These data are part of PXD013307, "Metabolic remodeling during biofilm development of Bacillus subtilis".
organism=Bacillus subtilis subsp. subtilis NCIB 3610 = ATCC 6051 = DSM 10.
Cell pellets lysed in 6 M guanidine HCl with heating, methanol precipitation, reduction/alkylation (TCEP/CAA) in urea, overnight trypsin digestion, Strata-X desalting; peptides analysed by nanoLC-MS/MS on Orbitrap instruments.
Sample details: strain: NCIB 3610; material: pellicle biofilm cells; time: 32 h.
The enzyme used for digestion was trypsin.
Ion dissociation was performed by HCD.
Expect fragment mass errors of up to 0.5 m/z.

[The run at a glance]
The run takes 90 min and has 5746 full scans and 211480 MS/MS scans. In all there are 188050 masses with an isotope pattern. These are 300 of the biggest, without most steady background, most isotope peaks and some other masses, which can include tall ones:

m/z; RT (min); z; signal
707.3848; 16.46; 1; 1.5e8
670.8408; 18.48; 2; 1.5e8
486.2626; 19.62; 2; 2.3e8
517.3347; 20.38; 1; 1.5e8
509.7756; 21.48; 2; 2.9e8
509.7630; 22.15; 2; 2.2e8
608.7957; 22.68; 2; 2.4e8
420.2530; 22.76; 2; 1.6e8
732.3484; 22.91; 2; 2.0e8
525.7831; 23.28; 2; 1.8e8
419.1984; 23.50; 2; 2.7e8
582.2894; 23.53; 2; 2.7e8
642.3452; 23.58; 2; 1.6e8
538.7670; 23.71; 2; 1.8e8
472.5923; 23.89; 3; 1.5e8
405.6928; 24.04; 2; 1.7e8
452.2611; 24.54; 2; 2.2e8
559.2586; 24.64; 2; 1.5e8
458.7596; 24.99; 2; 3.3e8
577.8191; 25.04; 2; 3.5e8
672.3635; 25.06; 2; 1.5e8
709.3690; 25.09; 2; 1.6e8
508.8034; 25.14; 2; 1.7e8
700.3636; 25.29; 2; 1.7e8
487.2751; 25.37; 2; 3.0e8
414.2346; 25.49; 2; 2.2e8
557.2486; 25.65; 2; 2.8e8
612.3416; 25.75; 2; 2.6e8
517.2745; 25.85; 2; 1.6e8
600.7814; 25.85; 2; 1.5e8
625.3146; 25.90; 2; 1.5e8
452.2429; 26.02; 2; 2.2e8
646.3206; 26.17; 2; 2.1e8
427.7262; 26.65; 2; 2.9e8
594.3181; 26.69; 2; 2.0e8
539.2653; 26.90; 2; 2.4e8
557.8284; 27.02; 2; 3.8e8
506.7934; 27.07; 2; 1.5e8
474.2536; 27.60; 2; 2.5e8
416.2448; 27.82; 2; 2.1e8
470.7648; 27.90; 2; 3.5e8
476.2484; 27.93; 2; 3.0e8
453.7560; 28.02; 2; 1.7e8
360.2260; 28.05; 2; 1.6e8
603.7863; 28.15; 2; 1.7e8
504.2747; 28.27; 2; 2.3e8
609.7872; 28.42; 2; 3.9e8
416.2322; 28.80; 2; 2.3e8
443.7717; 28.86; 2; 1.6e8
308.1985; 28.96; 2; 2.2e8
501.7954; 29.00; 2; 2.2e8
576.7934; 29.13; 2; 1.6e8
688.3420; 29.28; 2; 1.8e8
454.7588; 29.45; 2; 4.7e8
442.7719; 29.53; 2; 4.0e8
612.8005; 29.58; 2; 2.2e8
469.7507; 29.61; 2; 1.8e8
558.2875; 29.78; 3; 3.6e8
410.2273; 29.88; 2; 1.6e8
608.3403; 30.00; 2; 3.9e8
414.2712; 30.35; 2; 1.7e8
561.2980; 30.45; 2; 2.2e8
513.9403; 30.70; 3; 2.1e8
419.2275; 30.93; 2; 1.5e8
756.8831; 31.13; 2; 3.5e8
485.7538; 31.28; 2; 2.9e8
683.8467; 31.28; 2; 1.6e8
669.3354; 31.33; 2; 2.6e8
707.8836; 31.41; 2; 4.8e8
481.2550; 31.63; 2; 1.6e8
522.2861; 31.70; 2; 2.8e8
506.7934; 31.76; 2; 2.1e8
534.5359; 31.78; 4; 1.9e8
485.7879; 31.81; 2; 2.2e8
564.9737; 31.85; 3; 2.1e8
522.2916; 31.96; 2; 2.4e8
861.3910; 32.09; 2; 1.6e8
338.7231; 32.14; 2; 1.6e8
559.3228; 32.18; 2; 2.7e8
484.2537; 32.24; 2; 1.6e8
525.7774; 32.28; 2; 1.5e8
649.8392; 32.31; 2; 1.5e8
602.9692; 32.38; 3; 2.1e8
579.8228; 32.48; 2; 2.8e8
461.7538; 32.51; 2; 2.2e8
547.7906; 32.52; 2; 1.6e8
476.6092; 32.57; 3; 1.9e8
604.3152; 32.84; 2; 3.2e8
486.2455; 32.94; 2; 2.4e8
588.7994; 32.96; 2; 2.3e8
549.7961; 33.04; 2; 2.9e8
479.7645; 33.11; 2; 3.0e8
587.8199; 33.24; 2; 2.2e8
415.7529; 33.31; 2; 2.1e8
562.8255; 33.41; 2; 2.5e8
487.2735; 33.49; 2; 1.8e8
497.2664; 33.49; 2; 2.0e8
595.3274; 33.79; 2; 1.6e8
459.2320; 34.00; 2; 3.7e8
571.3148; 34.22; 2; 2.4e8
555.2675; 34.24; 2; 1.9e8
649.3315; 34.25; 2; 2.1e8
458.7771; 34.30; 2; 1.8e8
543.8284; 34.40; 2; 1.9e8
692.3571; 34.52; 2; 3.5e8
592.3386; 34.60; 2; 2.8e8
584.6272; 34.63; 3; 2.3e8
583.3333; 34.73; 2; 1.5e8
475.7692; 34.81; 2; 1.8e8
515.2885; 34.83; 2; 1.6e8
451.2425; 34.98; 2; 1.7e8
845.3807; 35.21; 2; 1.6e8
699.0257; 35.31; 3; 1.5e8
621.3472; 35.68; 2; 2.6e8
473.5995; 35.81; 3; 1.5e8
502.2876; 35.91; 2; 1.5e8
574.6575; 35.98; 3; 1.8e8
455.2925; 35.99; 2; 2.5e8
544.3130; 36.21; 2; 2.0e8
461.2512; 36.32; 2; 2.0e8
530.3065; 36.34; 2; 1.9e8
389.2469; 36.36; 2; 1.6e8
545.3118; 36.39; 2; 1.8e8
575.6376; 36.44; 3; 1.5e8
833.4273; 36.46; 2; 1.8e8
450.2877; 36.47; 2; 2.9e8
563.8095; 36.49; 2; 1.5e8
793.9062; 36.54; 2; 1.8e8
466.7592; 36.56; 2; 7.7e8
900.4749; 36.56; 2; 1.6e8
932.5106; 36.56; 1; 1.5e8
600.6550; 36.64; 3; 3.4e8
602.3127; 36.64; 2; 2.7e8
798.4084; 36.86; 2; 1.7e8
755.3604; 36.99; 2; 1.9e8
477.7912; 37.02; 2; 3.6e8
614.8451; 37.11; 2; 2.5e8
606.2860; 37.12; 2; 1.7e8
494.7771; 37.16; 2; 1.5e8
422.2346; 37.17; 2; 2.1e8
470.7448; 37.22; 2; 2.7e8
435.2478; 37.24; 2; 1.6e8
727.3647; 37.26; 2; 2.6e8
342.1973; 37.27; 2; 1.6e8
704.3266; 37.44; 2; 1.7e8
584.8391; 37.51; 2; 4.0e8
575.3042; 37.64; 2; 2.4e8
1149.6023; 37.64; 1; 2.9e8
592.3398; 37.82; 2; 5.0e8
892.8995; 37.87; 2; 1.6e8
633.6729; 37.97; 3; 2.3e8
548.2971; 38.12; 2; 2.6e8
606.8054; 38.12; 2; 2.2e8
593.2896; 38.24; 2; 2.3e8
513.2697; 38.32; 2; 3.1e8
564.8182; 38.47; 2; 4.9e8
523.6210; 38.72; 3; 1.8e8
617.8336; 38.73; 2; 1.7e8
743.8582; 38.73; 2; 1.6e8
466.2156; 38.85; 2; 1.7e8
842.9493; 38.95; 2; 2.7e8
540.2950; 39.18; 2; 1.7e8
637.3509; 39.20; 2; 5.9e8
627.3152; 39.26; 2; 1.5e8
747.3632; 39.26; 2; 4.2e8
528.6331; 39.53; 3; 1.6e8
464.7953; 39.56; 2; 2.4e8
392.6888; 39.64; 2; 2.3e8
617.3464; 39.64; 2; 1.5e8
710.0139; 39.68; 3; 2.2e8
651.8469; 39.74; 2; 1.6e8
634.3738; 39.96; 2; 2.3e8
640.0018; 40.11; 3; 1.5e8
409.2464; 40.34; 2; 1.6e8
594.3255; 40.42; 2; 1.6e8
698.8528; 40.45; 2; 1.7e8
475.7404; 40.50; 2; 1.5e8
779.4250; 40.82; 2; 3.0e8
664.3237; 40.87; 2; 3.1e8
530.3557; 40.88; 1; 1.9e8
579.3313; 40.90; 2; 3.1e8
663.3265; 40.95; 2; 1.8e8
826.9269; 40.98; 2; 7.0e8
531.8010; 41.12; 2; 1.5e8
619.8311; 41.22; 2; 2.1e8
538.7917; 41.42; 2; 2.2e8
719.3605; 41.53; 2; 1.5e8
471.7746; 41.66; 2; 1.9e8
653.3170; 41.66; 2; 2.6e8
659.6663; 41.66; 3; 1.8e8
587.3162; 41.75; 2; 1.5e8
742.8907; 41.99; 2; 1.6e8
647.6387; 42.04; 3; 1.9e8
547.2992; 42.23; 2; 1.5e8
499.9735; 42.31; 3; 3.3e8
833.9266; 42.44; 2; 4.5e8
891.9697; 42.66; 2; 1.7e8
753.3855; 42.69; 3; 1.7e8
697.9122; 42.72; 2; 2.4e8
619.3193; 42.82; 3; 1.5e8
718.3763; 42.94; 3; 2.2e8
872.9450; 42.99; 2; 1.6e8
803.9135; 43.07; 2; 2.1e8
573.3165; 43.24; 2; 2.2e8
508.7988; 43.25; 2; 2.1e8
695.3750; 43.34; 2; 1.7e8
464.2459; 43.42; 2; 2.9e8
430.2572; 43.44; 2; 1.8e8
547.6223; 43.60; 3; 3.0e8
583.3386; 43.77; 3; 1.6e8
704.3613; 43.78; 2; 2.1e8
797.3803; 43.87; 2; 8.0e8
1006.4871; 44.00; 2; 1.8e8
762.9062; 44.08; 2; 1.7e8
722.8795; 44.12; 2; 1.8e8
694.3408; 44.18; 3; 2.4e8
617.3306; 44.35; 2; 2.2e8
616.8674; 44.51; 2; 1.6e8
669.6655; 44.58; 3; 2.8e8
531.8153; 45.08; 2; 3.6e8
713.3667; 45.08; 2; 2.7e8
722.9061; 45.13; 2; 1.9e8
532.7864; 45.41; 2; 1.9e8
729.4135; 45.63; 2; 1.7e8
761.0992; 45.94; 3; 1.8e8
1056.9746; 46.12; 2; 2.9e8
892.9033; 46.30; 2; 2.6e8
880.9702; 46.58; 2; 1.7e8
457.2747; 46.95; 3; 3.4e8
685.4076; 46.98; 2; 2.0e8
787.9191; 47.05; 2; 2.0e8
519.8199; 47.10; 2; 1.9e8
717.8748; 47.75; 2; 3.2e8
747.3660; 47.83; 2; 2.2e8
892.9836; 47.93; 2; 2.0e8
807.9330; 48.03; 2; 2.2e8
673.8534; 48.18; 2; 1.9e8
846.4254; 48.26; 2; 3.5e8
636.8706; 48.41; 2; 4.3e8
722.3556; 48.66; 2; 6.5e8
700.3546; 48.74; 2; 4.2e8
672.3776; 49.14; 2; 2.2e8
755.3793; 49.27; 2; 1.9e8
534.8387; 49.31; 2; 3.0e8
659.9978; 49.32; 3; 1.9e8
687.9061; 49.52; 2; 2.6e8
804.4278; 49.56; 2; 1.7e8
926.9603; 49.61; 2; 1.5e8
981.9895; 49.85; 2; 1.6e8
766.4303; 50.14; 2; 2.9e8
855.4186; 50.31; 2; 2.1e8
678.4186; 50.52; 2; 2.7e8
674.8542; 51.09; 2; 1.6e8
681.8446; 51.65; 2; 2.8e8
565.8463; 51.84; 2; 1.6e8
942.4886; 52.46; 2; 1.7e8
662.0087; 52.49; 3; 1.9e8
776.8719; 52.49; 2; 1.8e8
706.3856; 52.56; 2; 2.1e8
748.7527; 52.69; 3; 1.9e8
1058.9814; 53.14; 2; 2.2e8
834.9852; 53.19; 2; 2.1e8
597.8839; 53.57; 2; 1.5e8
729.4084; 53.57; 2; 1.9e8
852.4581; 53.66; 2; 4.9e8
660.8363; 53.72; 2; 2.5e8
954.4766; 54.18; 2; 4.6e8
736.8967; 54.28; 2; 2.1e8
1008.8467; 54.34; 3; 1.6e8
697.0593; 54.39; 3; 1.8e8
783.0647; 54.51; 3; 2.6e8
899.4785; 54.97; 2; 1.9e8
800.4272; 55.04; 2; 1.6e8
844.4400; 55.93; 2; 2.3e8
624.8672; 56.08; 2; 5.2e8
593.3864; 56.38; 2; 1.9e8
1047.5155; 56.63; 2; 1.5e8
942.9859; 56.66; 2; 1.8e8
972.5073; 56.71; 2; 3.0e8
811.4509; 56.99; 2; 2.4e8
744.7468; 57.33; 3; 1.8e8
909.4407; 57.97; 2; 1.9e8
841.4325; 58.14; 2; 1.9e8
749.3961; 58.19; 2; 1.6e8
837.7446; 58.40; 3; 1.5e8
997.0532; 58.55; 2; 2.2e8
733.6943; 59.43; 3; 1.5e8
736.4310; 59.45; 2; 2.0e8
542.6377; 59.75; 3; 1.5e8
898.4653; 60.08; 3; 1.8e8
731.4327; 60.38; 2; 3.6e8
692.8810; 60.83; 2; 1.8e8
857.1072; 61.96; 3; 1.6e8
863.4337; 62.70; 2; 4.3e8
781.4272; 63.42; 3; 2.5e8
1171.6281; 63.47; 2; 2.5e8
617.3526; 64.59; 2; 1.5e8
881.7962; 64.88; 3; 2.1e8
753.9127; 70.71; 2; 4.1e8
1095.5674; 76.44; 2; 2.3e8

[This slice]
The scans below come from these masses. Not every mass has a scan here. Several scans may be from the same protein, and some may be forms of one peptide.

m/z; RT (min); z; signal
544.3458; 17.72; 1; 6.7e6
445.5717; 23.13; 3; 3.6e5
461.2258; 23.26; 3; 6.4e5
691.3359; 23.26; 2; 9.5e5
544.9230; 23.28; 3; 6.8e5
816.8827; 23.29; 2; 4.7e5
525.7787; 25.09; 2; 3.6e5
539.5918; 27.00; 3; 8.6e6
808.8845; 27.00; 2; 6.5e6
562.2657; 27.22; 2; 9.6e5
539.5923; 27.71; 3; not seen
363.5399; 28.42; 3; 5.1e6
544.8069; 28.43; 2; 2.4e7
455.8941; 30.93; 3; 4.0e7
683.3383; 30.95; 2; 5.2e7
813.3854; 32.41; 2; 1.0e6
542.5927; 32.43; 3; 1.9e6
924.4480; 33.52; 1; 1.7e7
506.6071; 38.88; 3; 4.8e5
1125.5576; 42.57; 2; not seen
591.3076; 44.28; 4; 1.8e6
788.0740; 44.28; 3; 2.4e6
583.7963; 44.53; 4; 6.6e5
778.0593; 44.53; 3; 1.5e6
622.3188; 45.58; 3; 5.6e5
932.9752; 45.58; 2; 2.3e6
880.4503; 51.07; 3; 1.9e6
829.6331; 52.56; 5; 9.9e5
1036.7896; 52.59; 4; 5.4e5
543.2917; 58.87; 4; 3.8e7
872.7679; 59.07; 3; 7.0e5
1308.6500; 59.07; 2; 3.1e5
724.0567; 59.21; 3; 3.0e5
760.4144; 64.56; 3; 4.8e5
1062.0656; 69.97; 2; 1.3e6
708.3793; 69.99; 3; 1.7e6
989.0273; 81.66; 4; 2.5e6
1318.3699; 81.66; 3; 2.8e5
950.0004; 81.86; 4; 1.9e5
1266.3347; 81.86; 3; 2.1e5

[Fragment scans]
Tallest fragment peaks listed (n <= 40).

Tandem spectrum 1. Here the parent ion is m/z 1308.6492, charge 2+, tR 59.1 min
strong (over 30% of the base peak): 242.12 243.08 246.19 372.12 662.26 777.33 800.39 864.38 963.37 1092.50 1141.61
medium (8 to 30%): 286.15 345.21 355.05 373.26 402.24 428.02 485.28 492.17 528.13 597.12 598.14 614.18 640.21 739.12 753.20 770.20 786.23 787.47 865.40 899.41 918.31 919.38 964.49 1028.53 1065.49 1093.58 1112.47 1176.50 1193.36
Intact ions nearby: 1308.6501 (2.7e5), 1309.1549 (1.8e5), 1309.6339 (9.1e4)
Top hit: IENQEGVDNIDAILEVSDGLM[Oxidation]VAR (0.99)
Source protein: Pyruvate kinase (pyk, P80885)
What each peak is: 243.08 -> b2; 246.19 -> y2; 345.21 -> y3; 485.28 -> b4; 492.17 -> y4; 597.12 -> b5-17; 614.18 -> b5; 662.26 -> y6; 753.20 -> b7-17; 770.20 -> b7; 777.33 -> y7; 800.39 -> y15-18^2+; 864.38 -> y8; 865.40 -> y8 isotope; 963.37 -> y9; 964.49 -> y9 isotope; 1092.50 -> y10; 1093.58 -> y10 isotope; 1112.47 -> b10

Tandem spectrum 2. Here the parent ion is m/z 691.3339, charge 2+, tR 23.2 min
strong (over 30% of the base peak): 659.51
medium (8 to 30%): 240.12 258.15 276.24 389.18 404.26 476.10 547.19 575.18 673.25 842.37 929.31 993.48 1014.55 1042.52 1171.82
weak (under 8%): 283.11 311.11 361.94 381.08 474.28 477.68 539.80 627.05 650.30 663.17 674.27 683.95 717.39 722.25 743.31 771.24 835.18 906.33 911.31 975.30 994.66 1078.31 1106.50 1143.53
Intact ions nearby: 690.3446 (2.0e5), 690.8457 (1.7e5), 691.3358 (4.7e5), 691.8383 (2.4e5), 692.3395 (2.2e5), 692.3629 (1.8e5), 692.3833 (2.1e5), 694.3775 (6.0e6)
Top hit: STDRDM[Oxidation]IASLEK (0.99)
Source protein: Pyruvate kinase (pyk, P80885)
What each peak is: 258.15 -> y2-18; 276.24 -> y2; 389.18 -> y3; 404.26 -> y7^2+; 476.10 -> y4; 539.80 -> y9^2+; 547.19 -> y5 or a5; 575.18 -> b5; 722.25 -> b6; 835.18 -> b7; 906.33 -> b8; 975.30 -> b9-18; 993.48 -> b9; 994.66 -> b9 isotope; 1106.50 -> b10

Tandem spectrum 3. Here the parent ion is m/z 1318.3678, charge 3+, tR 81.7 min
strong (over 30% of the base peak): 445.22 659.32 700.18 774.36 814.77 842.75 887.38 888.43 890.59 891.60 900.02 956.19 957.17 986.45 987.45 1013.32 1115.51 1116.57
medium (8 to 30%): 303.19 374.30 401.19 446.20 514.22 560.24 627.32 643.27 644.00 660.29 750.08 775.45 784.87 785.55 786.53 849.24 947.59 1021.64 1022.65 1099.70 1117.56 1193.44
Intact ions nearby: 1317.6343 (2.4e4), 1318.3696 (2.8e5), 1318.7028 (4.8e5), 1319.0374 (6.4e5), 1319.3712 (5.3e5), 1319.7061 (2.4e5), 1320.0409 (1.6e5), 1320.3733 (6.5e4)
Top hit: ISVTYEGLVHDVEQGSTILLDDGLIGLEVLDVDAAKR (0.99)
Source protein: Pyruvate kinase (pyk, P80885)
What each peak is: 303.19 -> y2; 374.30 -> y3; 401.19 -> b4; 445.22 -> y4; 446.20 -> y4 isotope; 560.24 -> y5; 643.27 -> y12^2+; 659.32 -> y6; 660.29 -> y6 isotope; 774.36 -> y7; 775.45 -> y7 isotope; 784.87 -> y15^2+; 887.38 -> y8; 888.43 -> y8 isotope; 900.02 -> y17^2+; 947.59 -> y18-18^2+; 956.19 -> y18^2+ or b18-18^2+; 986.45 -> y9; 1013.32 -> y19^2+; 1021.64 -> b19^2+; 1115.51 -> y10; 1193.44 -> b22^2+

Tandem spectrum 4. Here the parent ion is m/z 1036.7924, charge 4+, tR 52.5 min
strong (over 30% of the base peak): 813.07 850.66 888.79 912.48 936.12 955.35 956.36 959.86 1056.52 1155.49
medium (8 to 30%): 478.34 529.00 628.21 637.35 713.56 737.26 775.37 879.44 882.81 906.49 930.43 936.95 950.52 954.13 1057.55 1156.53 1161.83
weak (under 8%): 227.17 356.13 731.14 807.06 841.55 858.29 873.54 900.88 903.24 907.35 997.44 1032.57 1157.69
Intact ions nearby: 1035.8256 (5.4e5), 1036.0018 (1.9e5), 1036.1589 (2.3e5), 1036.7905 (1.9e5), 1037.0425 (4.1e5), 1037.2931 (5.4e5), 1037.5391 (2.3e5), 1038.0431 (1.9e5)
Top hit: RRDQVGMTITDAIGQSVAHTAINLNAAAIVTPTESGHTAR (0.90)
Source protein: Pyruvate kinase (pyk, P80885)
What each peak is: 478.34 -> y9^2+; 529.00 -> y10^2+ or b9^2+; 628.21 -> y6; 637.35 -> b11^2+ or b5-18; 713.56 -> b20^3+; 737.26 -> b21^3+; 850.66 -> b24^3+; 858.29 -> y8; 888.79 -> b25^3+; 936.12 -> b27^3+; 950.52 -> b18^2+; 955.35 -> y9; 956.36 -> y9 isotope; 959.86 -> b28^3+; 997.44 -> b29^3+; 1056.52 -> y10; 1155.49 -> y11; 1156.53 -> y11 isotope; 1161.83 -> b22^2+

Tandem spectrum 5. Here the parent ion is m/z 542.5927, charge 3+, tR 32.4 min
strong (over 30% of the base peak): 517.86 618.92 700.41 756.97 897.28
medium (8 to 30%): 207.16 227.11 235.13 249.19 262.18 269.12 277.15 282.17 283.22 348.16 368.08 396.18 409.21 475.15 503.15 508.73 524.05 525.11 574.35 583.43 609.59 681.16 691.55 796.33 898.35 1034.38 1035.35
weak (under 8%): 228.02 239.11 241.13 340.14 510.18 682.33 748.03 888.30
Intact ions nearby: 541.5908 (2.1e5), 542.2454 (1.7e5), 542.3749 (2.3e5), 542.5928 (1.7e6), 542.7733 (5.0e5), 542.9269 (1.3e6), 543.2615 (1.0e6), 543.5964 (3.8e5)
Top hit: ILYAMHTDGNTFDK (0.99)
Source protein: DNA topoisomerase 4 subunit A (parC, Q45066)
What each peak is: 227.11 -> b2; 262.18 -> y2; 409.21 -> y3; 508.73 -> y9-18^2+; 510.18 -> y4; 517.86 -> y9^2+; 574.35 -> y10-18^2+ or b5-18; 583.43 -> y10^2+; 609.59 -> b11^2+ or y11-18^2+; 618.92 -> y11^2+; 681.16 -> y6; 682.33 -> y6 isotope; 700.41 -> y12^2+; 748.03 -> y13-18^2+; 756.97 -> y13^2+; 796.33 -> y7; 897.28 -> y8; 898.35 -> y8 isotope; 1034.38 -> y9; 1035.35 -> y9 isotope

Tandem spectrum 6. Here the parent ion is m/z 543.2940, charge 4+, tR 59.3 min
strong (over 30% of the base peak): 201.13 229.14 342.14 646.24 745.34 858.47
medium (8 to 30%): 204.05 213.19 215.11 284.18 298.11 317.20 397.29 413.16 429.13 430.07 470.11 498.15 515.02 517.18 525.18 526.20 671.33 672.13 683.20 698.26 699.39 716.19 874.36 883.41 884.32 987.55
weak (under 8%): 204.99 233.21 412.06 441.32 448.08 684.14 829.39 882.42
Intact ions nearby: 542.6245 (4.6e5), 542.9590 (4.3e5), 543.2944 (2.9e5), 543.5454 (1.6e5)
Top hit: RPMLMSLPSILDAYIGHQK (0.90)
Source protein: DNA topoisomerase 4 subunit A (parC, Q45066)
What each peak is: 412.06 -> y3; 448.08 -> y12^3+; 498.15 -> b4; 671.33 -> y12^2+; 698.26 -> b6-18; 699.39 -> b6-18 isotope; 716.19 -> b6; 745.34 -> y6; 829.39 -> b7

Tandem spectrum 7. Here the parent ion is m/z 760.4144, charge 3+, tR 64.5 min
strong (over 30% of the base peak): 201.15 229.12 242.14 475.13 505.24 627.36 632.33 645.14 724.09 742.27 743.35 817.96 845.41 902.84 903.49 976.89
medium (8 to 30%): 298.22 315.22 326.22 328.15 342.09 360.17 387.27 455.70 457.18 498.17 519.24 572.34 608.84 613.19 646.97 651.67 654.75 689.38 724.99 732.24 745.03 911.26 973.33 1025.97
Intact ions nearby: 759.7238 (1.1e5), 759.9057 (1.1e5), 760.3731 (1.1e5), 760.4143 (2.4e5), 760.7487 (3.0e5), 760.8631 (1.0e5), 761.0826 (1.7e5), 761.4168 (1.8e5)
Top hit: DIVFGIEQGVDFIAPSFIRR (0.90)
Source protein: Pyruvate kinase (pyk, P80885)
What each peak is: 201.15 -> a2; 229.12 -> b2; 328.15 -> b3; 457.18 -> b4-18; 475.13 -> b4; 627.36 -> b6-18; 645.14 -> b6; 689.38 -> y12^2+; 817.96 -> y14^2+; 845.41 -> b16^2+; 902.84 -> y16^2+; 976.89 -> y17^2+; 1025.97 -> y18^2+

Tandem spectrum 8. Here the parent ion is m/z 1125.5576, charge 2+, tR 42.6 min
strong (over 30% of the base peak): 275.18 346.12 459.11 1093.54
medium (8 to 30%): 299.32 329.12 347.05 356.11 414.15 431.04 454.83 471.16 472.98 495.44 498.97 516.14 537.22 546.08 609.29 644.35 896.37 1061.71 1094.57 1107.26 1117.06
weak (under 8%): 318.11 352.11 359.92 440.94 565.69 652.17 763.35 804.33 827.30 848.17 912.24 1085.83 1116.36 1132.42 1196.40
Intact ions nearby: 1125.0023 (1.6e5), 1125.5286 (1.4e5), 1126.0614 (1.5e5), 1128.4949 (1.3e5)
Top hit: C[Carbamidomethyl]NALGKPVITATQMLDSM[Oxidation]QR (0.90)
Source protein: Pyruvate kinase (pyk, P80885)
What each peak is: 275.18 -> b2; 318.11 -> a3; 329.12 -> b3-17; 346.12 -> b3; 431.04 -> a4; 459.11 -> b4; 516.14 -> b5; 537.22 -> y4; 644.35 -> b6; 652.17 -> y5; 896.37 -> y7; 1196.40 -> y10

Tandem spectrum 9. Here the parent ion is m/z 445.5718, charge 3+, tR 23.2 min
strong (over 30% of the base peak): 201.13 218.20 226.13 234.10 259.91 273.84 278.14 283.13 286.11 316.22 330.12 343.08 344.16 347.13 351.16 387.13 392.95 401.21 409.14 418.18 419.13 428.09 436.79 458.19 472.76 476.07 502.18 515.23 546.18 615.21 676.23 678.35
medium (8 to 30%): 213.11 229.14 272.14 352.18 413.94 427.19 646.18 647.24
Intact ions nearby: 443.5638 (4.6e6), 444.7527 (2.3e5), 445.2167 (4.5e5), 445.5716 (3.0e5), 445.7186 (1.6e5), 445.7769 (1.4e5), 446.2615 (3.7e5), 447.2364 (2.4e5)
Top hit: DRHHIVEGLMK (0.99)
Source protein: DNA topoisomerase 4 subunit A (parC, Q45066)
What each peak is: 272.14 -> b2; 278.14 -> y2; 330.12 -> b5^2+; 409.14 -> b3; 472.76 -> b8^2+; 546.18 -> b4; 676.23 -> y6

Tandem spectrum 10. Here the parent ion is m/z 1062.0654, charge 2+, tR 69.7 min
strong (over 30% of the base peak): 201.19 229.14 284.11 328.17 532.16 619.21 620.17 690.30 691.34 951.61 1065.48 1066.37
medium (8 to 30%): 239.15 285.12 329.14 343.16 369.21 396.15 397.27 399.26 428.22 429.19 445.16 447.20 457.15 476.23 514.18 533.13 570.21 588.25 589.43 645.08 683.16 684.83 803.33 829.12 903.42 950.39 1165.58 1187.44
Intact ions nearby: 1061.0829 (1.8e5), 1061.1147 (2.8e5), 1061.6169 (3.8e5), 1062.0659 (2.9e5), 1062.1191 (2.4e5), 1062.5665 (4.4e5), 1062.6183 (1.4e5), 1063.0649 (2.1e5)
Against scan 7, this peptide measures about 156.11 Da lighter. The peaks in common include scan 7's b2, b3 and b6.
Top hit: DIVFGIEQGVDFIAPSFIR (0.99)
Source protein: Pyruvate kinase (pyk, P80885)
What each peak is: 201.19 -> a2; 229.14 -> b2; 328.17 -> b3; 447.20 -> a4; 457.15 -> b4-18; 514.18 -> b5-18; 532.16 -> b5; 619.21 -> y5; 645.08 -> b6; 690.30 -> y6; 691.34 -> y6 isotope; 803.33 -> y7; 950.39 -> y8; 1065.48 -> y9

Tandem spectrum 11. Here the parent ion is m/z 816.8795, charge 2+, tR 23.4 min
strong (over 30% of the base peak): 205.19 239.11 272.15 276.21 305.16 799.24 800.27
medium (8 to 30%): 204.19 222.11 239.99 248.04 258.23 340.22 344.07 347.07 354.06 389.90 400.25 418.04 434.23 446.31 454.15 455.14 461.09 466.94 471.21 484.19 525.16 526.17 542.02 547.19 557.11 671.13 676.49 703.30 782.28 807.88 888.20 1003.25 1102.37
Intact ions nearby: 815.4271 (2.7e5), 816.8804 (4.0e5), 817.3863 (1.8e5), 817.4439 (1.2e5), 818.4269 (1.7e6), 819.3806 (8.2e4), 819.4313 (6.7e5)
Top hit: THTM[Oxidation]ENGGIELETGK (0.99)
Source protein: Pyruvate kinase (pyk, P80885)
What each peak is: 204.19 -> y2; 222.11 -> b2-17; 239.11 -> b2; 305.16 -> y3; 340.22 -> b3; 434.23 -> y4; 547.19 -> y5; 676.49 -> y6; 807.88 -> prec-18^2+

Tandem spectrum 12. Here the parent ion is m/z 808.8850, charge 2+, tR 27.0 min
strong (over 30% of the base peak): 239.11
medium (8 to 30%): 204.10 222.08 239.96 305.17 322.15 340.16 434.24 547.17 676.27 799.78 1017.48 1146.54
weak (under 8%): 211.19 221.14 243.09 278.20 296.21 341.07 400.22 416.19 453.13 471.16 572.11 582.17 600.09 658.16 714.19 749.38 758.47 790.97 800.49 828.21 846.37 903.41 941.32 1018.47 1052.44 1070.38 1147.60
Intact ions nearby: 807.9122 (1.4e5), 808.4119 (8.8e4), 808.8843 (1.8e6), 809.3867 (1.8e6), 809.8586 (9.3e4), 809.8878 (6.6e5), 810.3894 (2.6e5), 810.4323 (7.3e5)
Against scan 11, the neutral mass is about 15.99 Da lighter. The peaks in common include scan 11's b2, b3, y2, y3, y4, y5 and y6.
Top hit: THTMENGGIELETGK (0.99)
Source protein: Pyruvate kinase (pyk, P80885)
What each peak is: 204.10 -> y2; 211.19 -> a2; 221.14 -> b2-18; 222.08 -> b2-17; 239.11 -> b2; 305.17 -> y3; 322.15 -> b3-18; 340.16 -> b3; 416.19 -> y4-18; 434.24 -> y4; 453.13 -> b4-18; 471.16 -> b4; 547.17 -> y5; 582.17 -> b5-18; 600.09 -> b5; 676.27 -> y6; 714.19 -> b6; 749.38 -> y14-18^2+; 758.47 -> y14^2+; 799.78 -> prec-18^2+; 828.21 -> b8; 846.37 -> y8; 903.41 -> y9; 941.32 -> b9; 1017.48 -> y10; 1018.47 -> y10 isotope; 1052.44 -> b10-18; 1070.38 -> b10; 1146.54 -> y11; 1147.60 -> y11 isotope

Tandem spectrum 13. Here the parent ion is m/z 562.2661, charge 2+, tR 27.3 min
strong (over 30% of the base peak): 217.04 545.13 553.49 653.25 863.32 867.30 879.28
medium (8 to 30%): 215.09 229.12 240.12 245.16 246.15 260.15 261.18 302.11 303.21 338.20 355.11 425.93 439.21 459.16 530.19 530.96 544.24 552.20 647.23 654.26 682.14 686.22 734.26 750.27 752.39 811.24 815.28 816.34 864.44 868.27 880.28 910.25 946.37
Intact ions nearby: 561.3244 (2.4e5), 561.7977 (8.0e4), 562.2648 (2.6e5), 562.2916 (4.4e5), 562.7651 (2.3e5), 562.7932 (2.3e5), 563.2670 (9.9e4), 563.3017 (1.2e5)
Top hit: LM[Oxidation]ESGMNVAR (0.85); alternatively LMESGM[Oxidation]NVAR (0.10)
The fragments leave the site open.
Source protein: Pyruvate kinase (pyk, P80885)
What each peak is (best match): 229.12 -> y2-17; 246.15 -> y2; 261.18 -> b2; 459.16 -> y4 or b4-18; 553.49 -> prec-18^2+; 647.23 -> y6 or b6-18; 734.26 -> y7; 863.32 -> y8; 864.44 -> y8 isotope

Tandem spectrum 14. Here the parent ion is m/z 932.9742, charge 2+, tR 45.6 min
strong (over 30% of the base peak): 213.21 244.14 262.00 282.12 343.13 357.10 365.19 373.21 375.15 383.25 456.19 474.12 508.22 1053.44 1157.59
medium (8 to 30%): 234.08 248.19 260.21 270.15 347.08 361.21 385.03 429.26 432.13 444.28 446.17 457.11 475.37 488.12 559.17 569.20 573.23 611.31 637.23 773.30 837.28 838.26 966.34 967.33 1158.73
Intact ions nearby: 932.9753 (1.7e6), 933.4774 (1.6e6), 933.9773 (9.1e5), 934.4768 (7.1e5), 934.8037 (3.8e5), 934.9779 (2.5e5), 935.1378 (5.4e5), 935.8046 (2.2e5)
Top hit: IVC[Carbamidomethyl]TIGPASESIEM[Oxidation]LTK (0.99)
Source protein: Pyruvate kinase (pyk, P80885)
What each peak is: 213.21 -> b2; 248.19 -> y2; 343.13 -> y3-18; 361.21 -> y3; 373.21 -> b3; 446.17 -> a4; 456.19 -> b4-18; 457.11 -> b4-18 isotope; 474.12 -> b4; 508.22 -> y4; 559.17 -> a5; 569.20 -> b5-18; 611.31 -> y11^2+; 637.23 -> y5; 837.28 -> y7; 966.34 -> y8; 1053.44 -> y9

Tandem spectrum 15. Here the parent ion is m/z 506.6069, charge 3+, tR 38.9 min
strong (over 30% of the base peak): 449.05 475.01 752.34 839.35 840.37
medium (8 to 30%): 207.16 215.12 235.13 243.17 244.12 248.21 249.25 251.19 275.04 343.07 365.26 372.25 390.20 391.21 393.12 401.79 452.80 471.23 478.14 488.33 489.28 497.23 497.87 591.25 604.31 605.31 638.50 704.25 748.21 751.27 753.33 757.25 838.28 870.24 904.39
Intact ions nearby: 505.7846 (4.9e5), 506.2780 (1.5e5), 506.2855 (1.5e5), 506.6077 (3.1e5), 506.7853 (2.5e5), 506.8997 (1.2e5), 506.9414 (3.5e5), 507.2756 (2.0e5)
Top hit: IEELESILSNDKK (0.99)
Source protein: DNA topoisomerase 4 subunit A (parC, Q45066)
What each peak is: 215.12 -> a2; 243.17 -> b2; 275.04 -> y2; 372.25 -> b3 or y3-18; 390.20 -> y3; 452.80 -> y8^2+; 591.25 -> y5; 638.50 -> y11^2+; 704.25 -> y6; 904.39 -> y8

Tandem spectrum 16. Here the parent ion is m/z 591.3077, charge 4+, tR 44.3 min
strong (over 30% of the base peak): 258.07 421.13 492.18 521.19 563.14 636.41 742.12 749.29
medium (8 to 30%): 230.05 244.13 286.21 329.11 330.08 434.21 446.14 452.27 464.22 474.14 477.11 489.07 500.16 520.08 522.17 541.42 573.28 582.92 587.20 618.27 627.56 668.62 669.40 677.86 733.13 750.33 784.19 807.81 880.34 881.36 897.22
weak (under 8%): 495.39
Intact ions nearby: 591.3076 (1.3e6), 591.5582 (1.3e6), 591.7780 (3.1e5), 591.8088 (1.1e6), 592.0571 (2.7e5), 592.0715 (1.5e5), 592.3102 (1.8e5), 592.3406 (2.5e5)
Top hit: KC[Carbamidomethyl]NALGKPVITATQMLDSMQR (0.99)
Source protein: Pyruvate kinase (pyk, P80885)
What each peak is: 434.21 -> y3; 446.14 -> a4; 474.14 -> b4; 521.19 -> y4; 522.17 -> y4 isotope; 541.42 -> b10^2+; 582.92 -> b11-18^2+; 587.20 -> b5; 618.27 -> b12-18^2+ or y5-18; 627.56 -> b12^2+; 636.41 -> y5; 677.86 -> b13^2+; 742.12 -> b14^2+; 749.29 -> y6; 750.33 -> y6 isotope; 880.34 -> y7; 881.36 -> y7 isotope

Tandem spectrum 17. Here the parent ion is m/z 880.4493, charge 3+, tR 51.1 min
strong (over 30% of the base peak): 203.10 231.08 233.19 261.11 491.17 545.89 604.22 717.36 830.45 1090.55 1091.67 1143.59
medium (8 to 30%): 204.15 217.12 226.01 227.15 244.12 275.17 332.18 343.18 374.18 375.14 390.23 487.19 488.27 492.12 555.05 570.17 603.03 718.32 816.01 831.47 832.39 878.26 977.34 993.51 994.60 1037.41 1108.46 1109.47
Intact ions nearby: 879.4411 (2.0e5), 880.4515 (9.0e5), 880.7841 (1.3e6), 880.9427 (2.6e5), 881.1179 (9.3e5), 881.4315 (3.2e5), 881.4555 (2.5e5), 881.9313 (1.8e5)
Top hit: unassigned

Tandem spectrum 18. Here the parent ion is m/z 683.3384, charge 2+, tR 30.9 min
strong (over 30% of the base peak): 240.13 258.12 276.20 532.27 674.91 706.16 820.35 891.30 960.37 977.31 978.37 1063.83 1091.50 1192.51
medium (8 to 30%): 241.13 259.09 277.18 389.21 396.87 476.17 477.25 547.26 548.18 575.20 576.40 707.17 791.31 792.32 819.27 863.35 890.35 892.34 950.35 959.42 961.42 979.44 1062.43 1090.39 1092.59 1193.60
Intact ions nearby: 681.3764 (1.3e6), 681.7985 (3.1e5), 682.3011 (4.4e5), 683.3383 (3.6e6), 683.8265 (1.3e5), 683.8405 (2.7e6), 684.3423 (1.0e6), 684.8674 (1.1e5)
Relative to scan 2, the neutral mass is about 15.99 Da lighter. Shared peaks include scan 2's b5, y2, y3 and y4. Moved by the same mass: scan 2's b6 to 706.16, b7 to 819.27, b8 to 890.35, b9 to 977.31, b10 to 1090.39.
Top hit: STDRDMIASLEK (0.99)
Source protein: Pyruvate kinase (pyk, P80885)
What each peak is: 276.20 -> y2; 389.21 -> y3; 476.17 -> y4; 532.27 -> y9^2+; 547.26 -> y5; 575.20 -> b5; 706.16 -> b6; 791.31 -> y7; 819.27 -> b7; 890.35 -> b8; 959.42 -> b9-18; 960.37 -> b9-17; 961.42 -> b9-17 isotope; 977.31 -> b9; 1062.43 -> y9; 1090.39 -> b10

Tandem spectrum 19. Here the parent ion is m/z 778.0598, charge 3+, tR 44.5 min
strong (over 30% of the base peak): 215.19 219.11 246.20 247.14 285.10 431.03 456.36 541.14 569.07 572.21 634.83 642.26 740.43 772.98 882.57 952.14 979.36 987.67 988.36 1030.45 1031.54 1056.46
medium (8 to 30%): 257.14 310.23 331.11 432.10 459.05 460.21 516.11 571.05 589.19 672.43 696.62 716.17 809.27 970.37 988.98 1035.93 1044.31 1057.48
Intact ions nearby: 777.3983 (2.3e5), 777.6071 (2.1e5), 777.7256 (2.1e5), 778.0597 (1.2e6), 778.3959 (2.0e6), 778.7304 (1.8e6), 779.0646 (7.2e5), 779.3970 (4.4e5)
Top hit: DMGQHFSNLITIDRDETIVK (0.99)
Source protein: DNA topoisomerase 4 subunit A (parC, Q45066)
What each peak is: 219.11 -> a2; 246.20 -> y2; 285.10 -> b5^2+; 431.03 -> y7^2+; 459.05 -> b8^2+; 460.21 -> y4; 516.11 -> b9^2+; 569.07 -> b5; 572.21 -> b10^2+; 589.19 -> y5; 696.62 -> b18^3+; 716.17 -> b6; 809.27 -> y14^2+; 882.57 -> y15^2+; 987.67 -> b17^2+; 1030.45 -> b9; 1044.31 -> b18^2+

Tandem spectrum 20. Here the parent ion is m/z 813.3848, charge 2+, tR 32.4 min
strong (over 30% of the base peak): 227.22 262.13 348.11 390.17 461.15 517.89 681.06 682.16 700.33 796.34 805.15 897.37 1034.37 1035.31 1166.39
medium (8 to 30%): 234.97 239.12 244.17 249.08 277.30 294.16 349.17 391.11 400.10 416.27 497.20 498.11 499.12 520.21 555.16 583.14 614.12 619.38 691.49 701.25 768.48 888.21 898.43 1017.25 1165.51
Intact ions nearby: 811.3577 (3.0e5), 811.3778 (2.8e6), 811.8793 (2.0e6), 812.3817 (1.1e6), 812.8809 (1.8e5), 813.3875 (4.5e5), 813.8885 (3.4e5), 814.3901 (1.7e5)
Same neutral mass as scan 5, in a different charge state and at about the same time. Shared peaks include scan 5's b2, y2, y7, y8, y9, y9^2+, y10^2+ and y12^2+.
Top hit: ILYAMHTDGNTFDK (0.99)
Source protein: DNA topoisomerase 4 subunit A (parC, Q45066)
What each peak is: 227.22 -> b2; 244.17 -> y2-18; 262.13 -> y2; 390.17 -> b3; 461.15 -> b4; 517.89 -> y9^2+; 583.14 -> y10^2+; 691.49 -> y12-18^2+; 700.33 -> y12^2+; 796.34 -> y7; 805.15 -> prec-17^2+; 897.37 -> y8; 898.43 -> y8 isotope; 1034.37 -> y9; 1165.51 -> y10

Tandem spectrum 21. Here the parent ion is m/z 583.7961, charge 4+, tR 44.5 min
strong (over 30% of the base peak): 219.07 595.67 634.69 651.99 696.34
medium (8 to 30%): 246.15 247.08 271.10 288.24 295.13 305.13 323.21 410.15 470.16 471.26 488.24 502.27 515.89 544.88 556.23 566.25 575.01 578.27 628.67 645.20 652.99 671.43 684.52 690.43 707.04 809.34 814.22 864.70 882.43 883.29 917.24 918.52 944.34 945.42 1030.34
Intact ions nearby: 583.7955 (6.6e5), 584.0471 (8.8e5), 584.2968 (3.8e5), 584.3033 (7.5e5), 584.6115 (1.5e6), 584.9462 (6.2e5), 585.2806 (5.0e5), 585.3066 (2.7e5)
Same neutral mass as scan 19, at another charge and at about the same time. Recurring here: that scan's b9, b9^2+, y2, y14^2+ and y15^2+.
Top hit: DMGQHFSNLITIDRDETIVK (0.99)
Source protein: DNA topoisomerase 4 subunit A (parC, Q45066)
What each peak is: 219.07 -> a2; 246.15 -> y2; 488.24 -> y8^2+; 515.89 -> b9^2+; 544.88 -> y9^2+; 595.67 -> y10^2+; 634.69 -> y16^3+; 651.99 -> y11^2+; 696.34 -> y18^3+ or b18^3+; 809.34 -> y14^2+; 882.43 -> y15^2+; 917.24 -> b8; 1030.34 -> b9

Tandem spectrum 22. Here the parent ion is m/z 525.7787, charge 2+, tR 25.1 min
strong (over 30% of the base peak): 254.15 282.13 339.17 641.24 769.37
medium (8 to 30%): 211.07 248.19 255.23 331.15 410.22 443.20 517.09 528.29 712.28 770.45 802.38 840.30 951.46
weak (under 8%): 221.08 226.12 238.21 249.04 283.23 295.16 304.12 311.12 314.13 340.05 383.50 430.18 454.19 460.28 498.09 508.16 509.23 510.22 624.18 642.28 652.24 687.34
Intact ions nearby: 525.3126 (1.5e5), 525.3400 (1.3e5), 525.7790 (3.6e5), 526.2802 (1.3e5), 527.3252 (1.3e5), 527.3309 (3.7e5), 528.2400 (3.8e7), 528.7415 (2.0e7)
Top hit: M[Oxidation]TDGAVLVTK (0.90)
Source protein: Pyruvate kinase (pyk, P80885)
What each peak is: 221.08 -> a2; 248.19 -> y2; 443.20 -> y4-17 or y9-18^2+; 460.28 -> y4; 517.09 -> prec-18^2+; 687.34 -> y7; 802.38 -> y8

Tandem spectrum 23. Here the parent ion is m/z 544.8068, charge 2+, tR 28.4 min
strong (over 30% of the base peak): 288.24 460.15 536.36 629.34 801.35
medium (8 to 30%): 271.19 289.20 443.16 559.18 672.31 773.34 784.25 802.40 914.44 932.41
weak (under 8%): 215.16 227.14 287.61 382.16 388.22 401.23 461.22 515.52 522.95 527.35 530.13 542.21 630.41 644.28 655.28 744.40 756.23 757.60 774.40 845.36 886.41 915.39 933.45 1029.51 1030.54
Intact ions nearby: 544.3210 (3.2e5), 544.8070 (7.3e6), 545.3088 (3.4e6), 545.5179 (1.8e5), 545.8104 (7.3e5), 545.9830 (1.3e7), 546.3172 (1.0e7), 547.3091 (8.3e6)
Top hit: RSTDVLEIR (0.99)
Source protein: Pyruvate kinase (pyk, P80885)
What each peak is: 227.14 -> b2-17; 271.19 -> y2-17 or b5-18^2+; 288.24 -> y2; 443.16 -> b4-17; 460.15 -> b4; 461.22 -> b4 isotope; 530.13 -> y4; 542.21 -> b5-17; 559.18 -> b5; 629.34 -> y5; 630.41 -> y5 isotope; 644.28 -> a6; 655.28 -> b6-17; 672.31 -> b6; 744.40 -> y6; 773.34 -> a7; 784.25 -> b7-17; 801.35 -> b7; 802.40 -> b7 isotope; 845.36 -> y7; 886.41 -> a8; 914.44 -> b8; 932.41 -> y8; 933.45 -> y8 isotope

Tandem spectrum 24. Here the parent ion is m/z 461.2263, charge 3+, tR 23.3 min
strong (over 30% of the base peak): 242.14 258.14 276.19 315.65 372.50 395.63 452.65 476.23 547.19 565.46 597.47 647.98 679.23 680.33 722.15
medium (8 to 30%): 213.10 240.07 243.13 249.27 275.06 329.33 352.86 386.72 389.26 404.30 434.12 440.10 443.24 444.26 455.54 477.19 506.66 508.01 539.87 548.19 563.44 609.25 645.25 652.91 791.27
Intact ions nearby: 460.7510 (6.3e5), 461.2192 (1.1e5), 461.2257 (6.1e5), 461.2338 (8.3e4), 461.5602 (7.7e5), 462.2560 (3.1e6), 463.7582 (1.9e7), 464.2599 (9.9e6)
The same neutral mass as scan 2, in a different charge state and at about the same time. Recurring here: that scan's b6, y2, y3, y4, y7^2+ and y9^2+.
Top hit: STDRDM[Oxidation]IASLEK (0.99)
Source protein: Pyruvate kinase (pyk, P80885)
What each peak is: 276.19 -> y2; 389.26 -> y3; 404.30 -> y7^2+; 455.54 -> prec-18^3+; 476.23 -> y4; 477.19 -> y4 isotope; 539.87 -> y9^2+; 547.19 -> y5; 548.19 -> y5 isotope; 597.47 -> y10^2+; 609.25 -> b11-18^2+; 647.98 -> y11^2+; 722.15 -> b6

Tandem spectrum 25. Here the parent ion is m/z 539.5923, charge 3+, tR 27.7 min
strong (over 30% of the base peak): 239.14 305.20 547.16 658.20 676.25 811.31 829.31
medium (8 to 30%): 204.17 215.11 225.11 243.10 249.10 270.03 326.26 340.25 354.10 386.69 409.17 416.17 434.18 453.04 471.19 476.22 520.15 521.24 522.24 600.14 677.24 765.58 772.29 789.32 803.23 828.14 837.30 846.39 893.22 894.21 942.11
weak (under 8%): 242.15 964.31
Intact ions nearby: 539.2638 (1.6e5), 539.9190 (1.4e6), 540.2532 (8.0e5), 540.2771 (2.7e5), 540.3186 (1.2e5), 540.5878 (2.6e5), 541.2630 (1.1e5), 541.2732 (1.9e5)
The same neutral mass as scan 12, at another charge. Recurring here: that scan's b5, b8, y2, y3, y4, y5, y6 and y8.
Top hit: THTMENGGIELETGK (0.99)
Source protein: Pyruvate kinase (pyk, P80885)
What each peak is: 204.17 -> y2; 239.14 -> b2; 305.20 -> y3; 340.25 -> b3; 416.17 -> y4-18; 434.18 -> y4; 471.19 -> b4 or b9^2+; 547.16 -> y5; 600.14 -> b5; 676.25 -> y6; 677.24 -> y6 isotope; 789.32 -> y7; 828.14 -> b8; 846.39 -> y8

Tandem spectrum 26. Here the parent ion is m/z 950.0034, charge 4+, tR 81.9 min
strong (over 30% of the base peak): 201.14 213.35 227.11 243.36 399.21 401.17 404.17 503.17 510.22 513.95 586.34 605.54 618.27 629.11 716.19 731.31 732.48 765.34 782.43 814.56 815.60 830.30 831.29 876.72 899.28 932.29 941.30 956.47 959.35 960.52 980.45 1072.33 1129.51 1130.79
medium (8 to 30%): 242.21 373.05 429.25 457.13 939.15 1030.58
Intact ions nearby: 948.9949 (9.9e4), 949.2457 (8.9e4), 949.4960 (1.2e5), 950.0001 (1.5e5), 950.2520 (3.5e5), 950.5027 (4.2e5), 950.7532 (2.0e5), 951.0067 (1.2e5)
Relative to scan 3, the neutral mass is about 156.10 Da lighter. Shared peaks include scan 3's b4. Shifted by that mass: that scan's y5 to 404.17 (y4 here), y6 to 503.17 (y5 here), y7 to 618.27 (y6 here), y8 to 731.31 (y7 here), y9 to 830.30 (y8 here).
Top hit: ISVTYEGLVHDVEQGSTILLDDGLIGLEVLDVDAAK (0.90)
Source protein: Pyruvate kinase (pyk, P80885)
What each peak is: 401.17 -> b4; 404.17 -> y4; 503.17 -> y5; 618.27 -> y6; 731.31 -> y7; 814.56 -> b15^2+; 830.30 -> y8; 959.35 -> y9; 1129.51 -> y11

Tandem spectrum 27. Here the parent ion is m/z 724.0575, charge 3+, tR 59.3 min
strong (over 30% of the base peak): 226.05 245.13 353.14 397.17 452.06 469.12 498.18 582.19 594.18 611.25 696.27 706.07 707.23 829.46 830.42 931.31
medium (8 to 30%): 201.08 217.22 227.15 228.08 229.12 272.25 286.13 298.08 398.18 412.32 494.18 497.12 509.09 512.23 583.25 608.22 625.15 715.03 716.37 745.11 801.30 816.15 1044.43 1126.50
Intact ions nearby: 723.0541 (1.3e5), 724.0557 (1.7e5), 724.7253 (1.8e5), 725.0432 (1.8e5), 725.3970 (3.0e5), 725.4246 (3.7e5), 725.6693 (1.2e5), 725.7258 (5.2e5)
The same neutral mass as scan 6, at another charge and at about the same time. Shared peaks include that scan's b4, b6 and b7.
Top hit: RPMLMSLPSILDAYIGHQK (0.99)
Source protein: DNA topoisomerase 4 subunit A (parC, Q45066)
What each peak is: 226.05 -> a2; 452.06 -> y4-17; 469.12 -> y4; 498.18 -> b4; 582.19 -> y5; 611.25 -> b5-18 or b11-18^2+; 716.37 -> b6; 801.30 -> a7; 829.46 -> b7; 830.42 -> b7 isotope; 931.31 -> y8; 1044.43 -> y9; 1126.50 -> b10

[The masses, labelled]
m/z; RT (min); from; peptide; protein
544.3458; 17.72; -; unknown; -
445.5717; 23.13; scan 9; DRHHIVEGLMK; parC
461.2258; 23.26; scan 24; STDRDM[Oxidation]IASLEK; pyk
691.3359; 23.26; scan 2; STDRDM[Oxidation]IASLEK; pyk
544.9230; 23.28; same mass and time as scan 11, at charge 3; THTM[Oxidation]ENGGIELETGK; pyk
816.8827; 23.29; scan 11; THTM[Oxidation]ENGGIELETGK; pyk
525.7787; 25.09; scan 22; M[Oxidation]TDGAVLVTK; pyk
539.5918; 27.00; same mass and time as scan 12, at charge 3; THTMENGGIELETGK; pyk
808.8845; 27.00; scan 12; THTMENGGIELETGK; pyk
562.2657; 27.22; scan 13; LM[Oxidation]ESGMNVAR (site uncertain); pyk
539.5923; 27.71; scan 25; THTMENGGIELETGK; pyk
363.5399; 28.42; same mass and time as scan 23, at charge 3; RSTDVLEIR; pyk
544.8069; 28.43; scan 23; RSTDVLEIR; pyk
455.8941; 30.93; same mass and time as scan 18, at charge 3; STDRDMIASLEK; pyk
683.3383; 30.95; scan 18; STDRDMIASLEK; pyk
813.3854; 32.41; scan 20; ILYAMHTDGNTFDK; parC
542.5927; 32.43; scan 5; ILYAMHTDGNTFDK; parC
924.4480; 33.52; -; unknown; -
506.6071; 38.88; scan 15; IEELESILSNDKK; parC
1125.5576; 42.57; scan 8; C[Carbamidomethyl]NALGKPVITATQMLDSM[Oxidation]QR; pyk
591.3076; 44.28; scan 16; KC[Carbamidomethyl]NALGKPVITATQMLDSMQR; pyk
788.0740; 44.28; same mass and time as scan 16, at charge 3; KC[Carbamidomethyl]NALGKPVITATQMLDSMQR; pyk
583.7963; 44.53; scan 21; DMGQHFSNLITIDRDETIVK; parC
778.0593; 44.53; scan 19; DMGQHFSNLITIDRDETIVK; parC
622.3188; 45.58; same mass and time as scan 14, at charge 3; IVC[Carbamidomethyl]TIGPASESIEM[Oxidation]LTK; pyk
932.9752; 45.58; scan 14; IVC[Carbamidomethyl]TIGPASESIEM[Oxidation]LTK; pyk
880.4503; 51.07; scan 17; unknown; -
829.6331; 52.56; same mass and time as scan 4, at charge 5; RRDQVGMTITDAIGQSVAHTAINLNAAAIVTPTESGHTAR; pyk
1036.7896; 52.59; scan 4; RRDQVGMTITDAIGQSVAHTAINLNAAAIVTPTESGHTAR; pyk
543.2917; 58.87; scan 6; RPMLMSLPSILDAYIGHQK; parC
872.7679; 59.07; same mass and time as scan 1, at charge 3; IENQEGVDNIDAILEVSDGLM[Oxidation]VAR; pyk
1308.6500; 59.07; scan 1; IENQEGVDNIDAILEVSDGLM[Oxidation]VAR; pyk
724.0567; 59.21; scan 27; RPMLMSLPSILDAYIGHQK; parC
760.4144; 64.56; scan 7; DIVFGIEQGVDFIAPSFIRR; pyk
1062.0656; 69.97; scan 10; DIVFGIEQGVDFIAPSFIR; pyk
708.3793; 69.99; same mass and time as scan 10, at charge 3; DIVFGIEQGVDFIAPSFIR; pyk
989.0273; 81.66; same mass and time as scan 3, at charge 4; ISVTYEGLVHDVEQGSTILLDDGLIGLEVLDVDAAKR; pyk
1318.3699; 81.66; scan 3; ISVTYEGLVHDVEQGSTILLDDGLIGLEVLDVDAAKR; pyk
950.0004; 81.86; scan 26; ISVTYEGLVHDVEQGSTILLDDGLIGLEVLDVDAAK; pyk
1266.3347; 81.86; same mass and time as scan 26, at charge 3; ISVTYEGLVHDVEQGSTILLDDGLIGLEVLDVDAAK; pyk

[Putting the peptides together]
- Scans 1, 2, 3, 4, 7, 8, 10, 11, 12, 13, 14, 16, 18, 22, 23, 24, 25 and 26: 14 peptides of Pyruvate kinase (pyk, P80885). These scans cover residues 6-32, 74-88, 104-140, 177-204, 221-244, 266-286, 348-387 and 504-525 of its 585 residues.
- Scans 5, 6, 9, 15, 19, 20, 21 and 27: 5 peptides of DNA topoisomerase 4 subunit A (parC, Q45066). These scans cover residues 47-60, 339-357, 373-383, 449-461 and 575-594 of its 806 residues.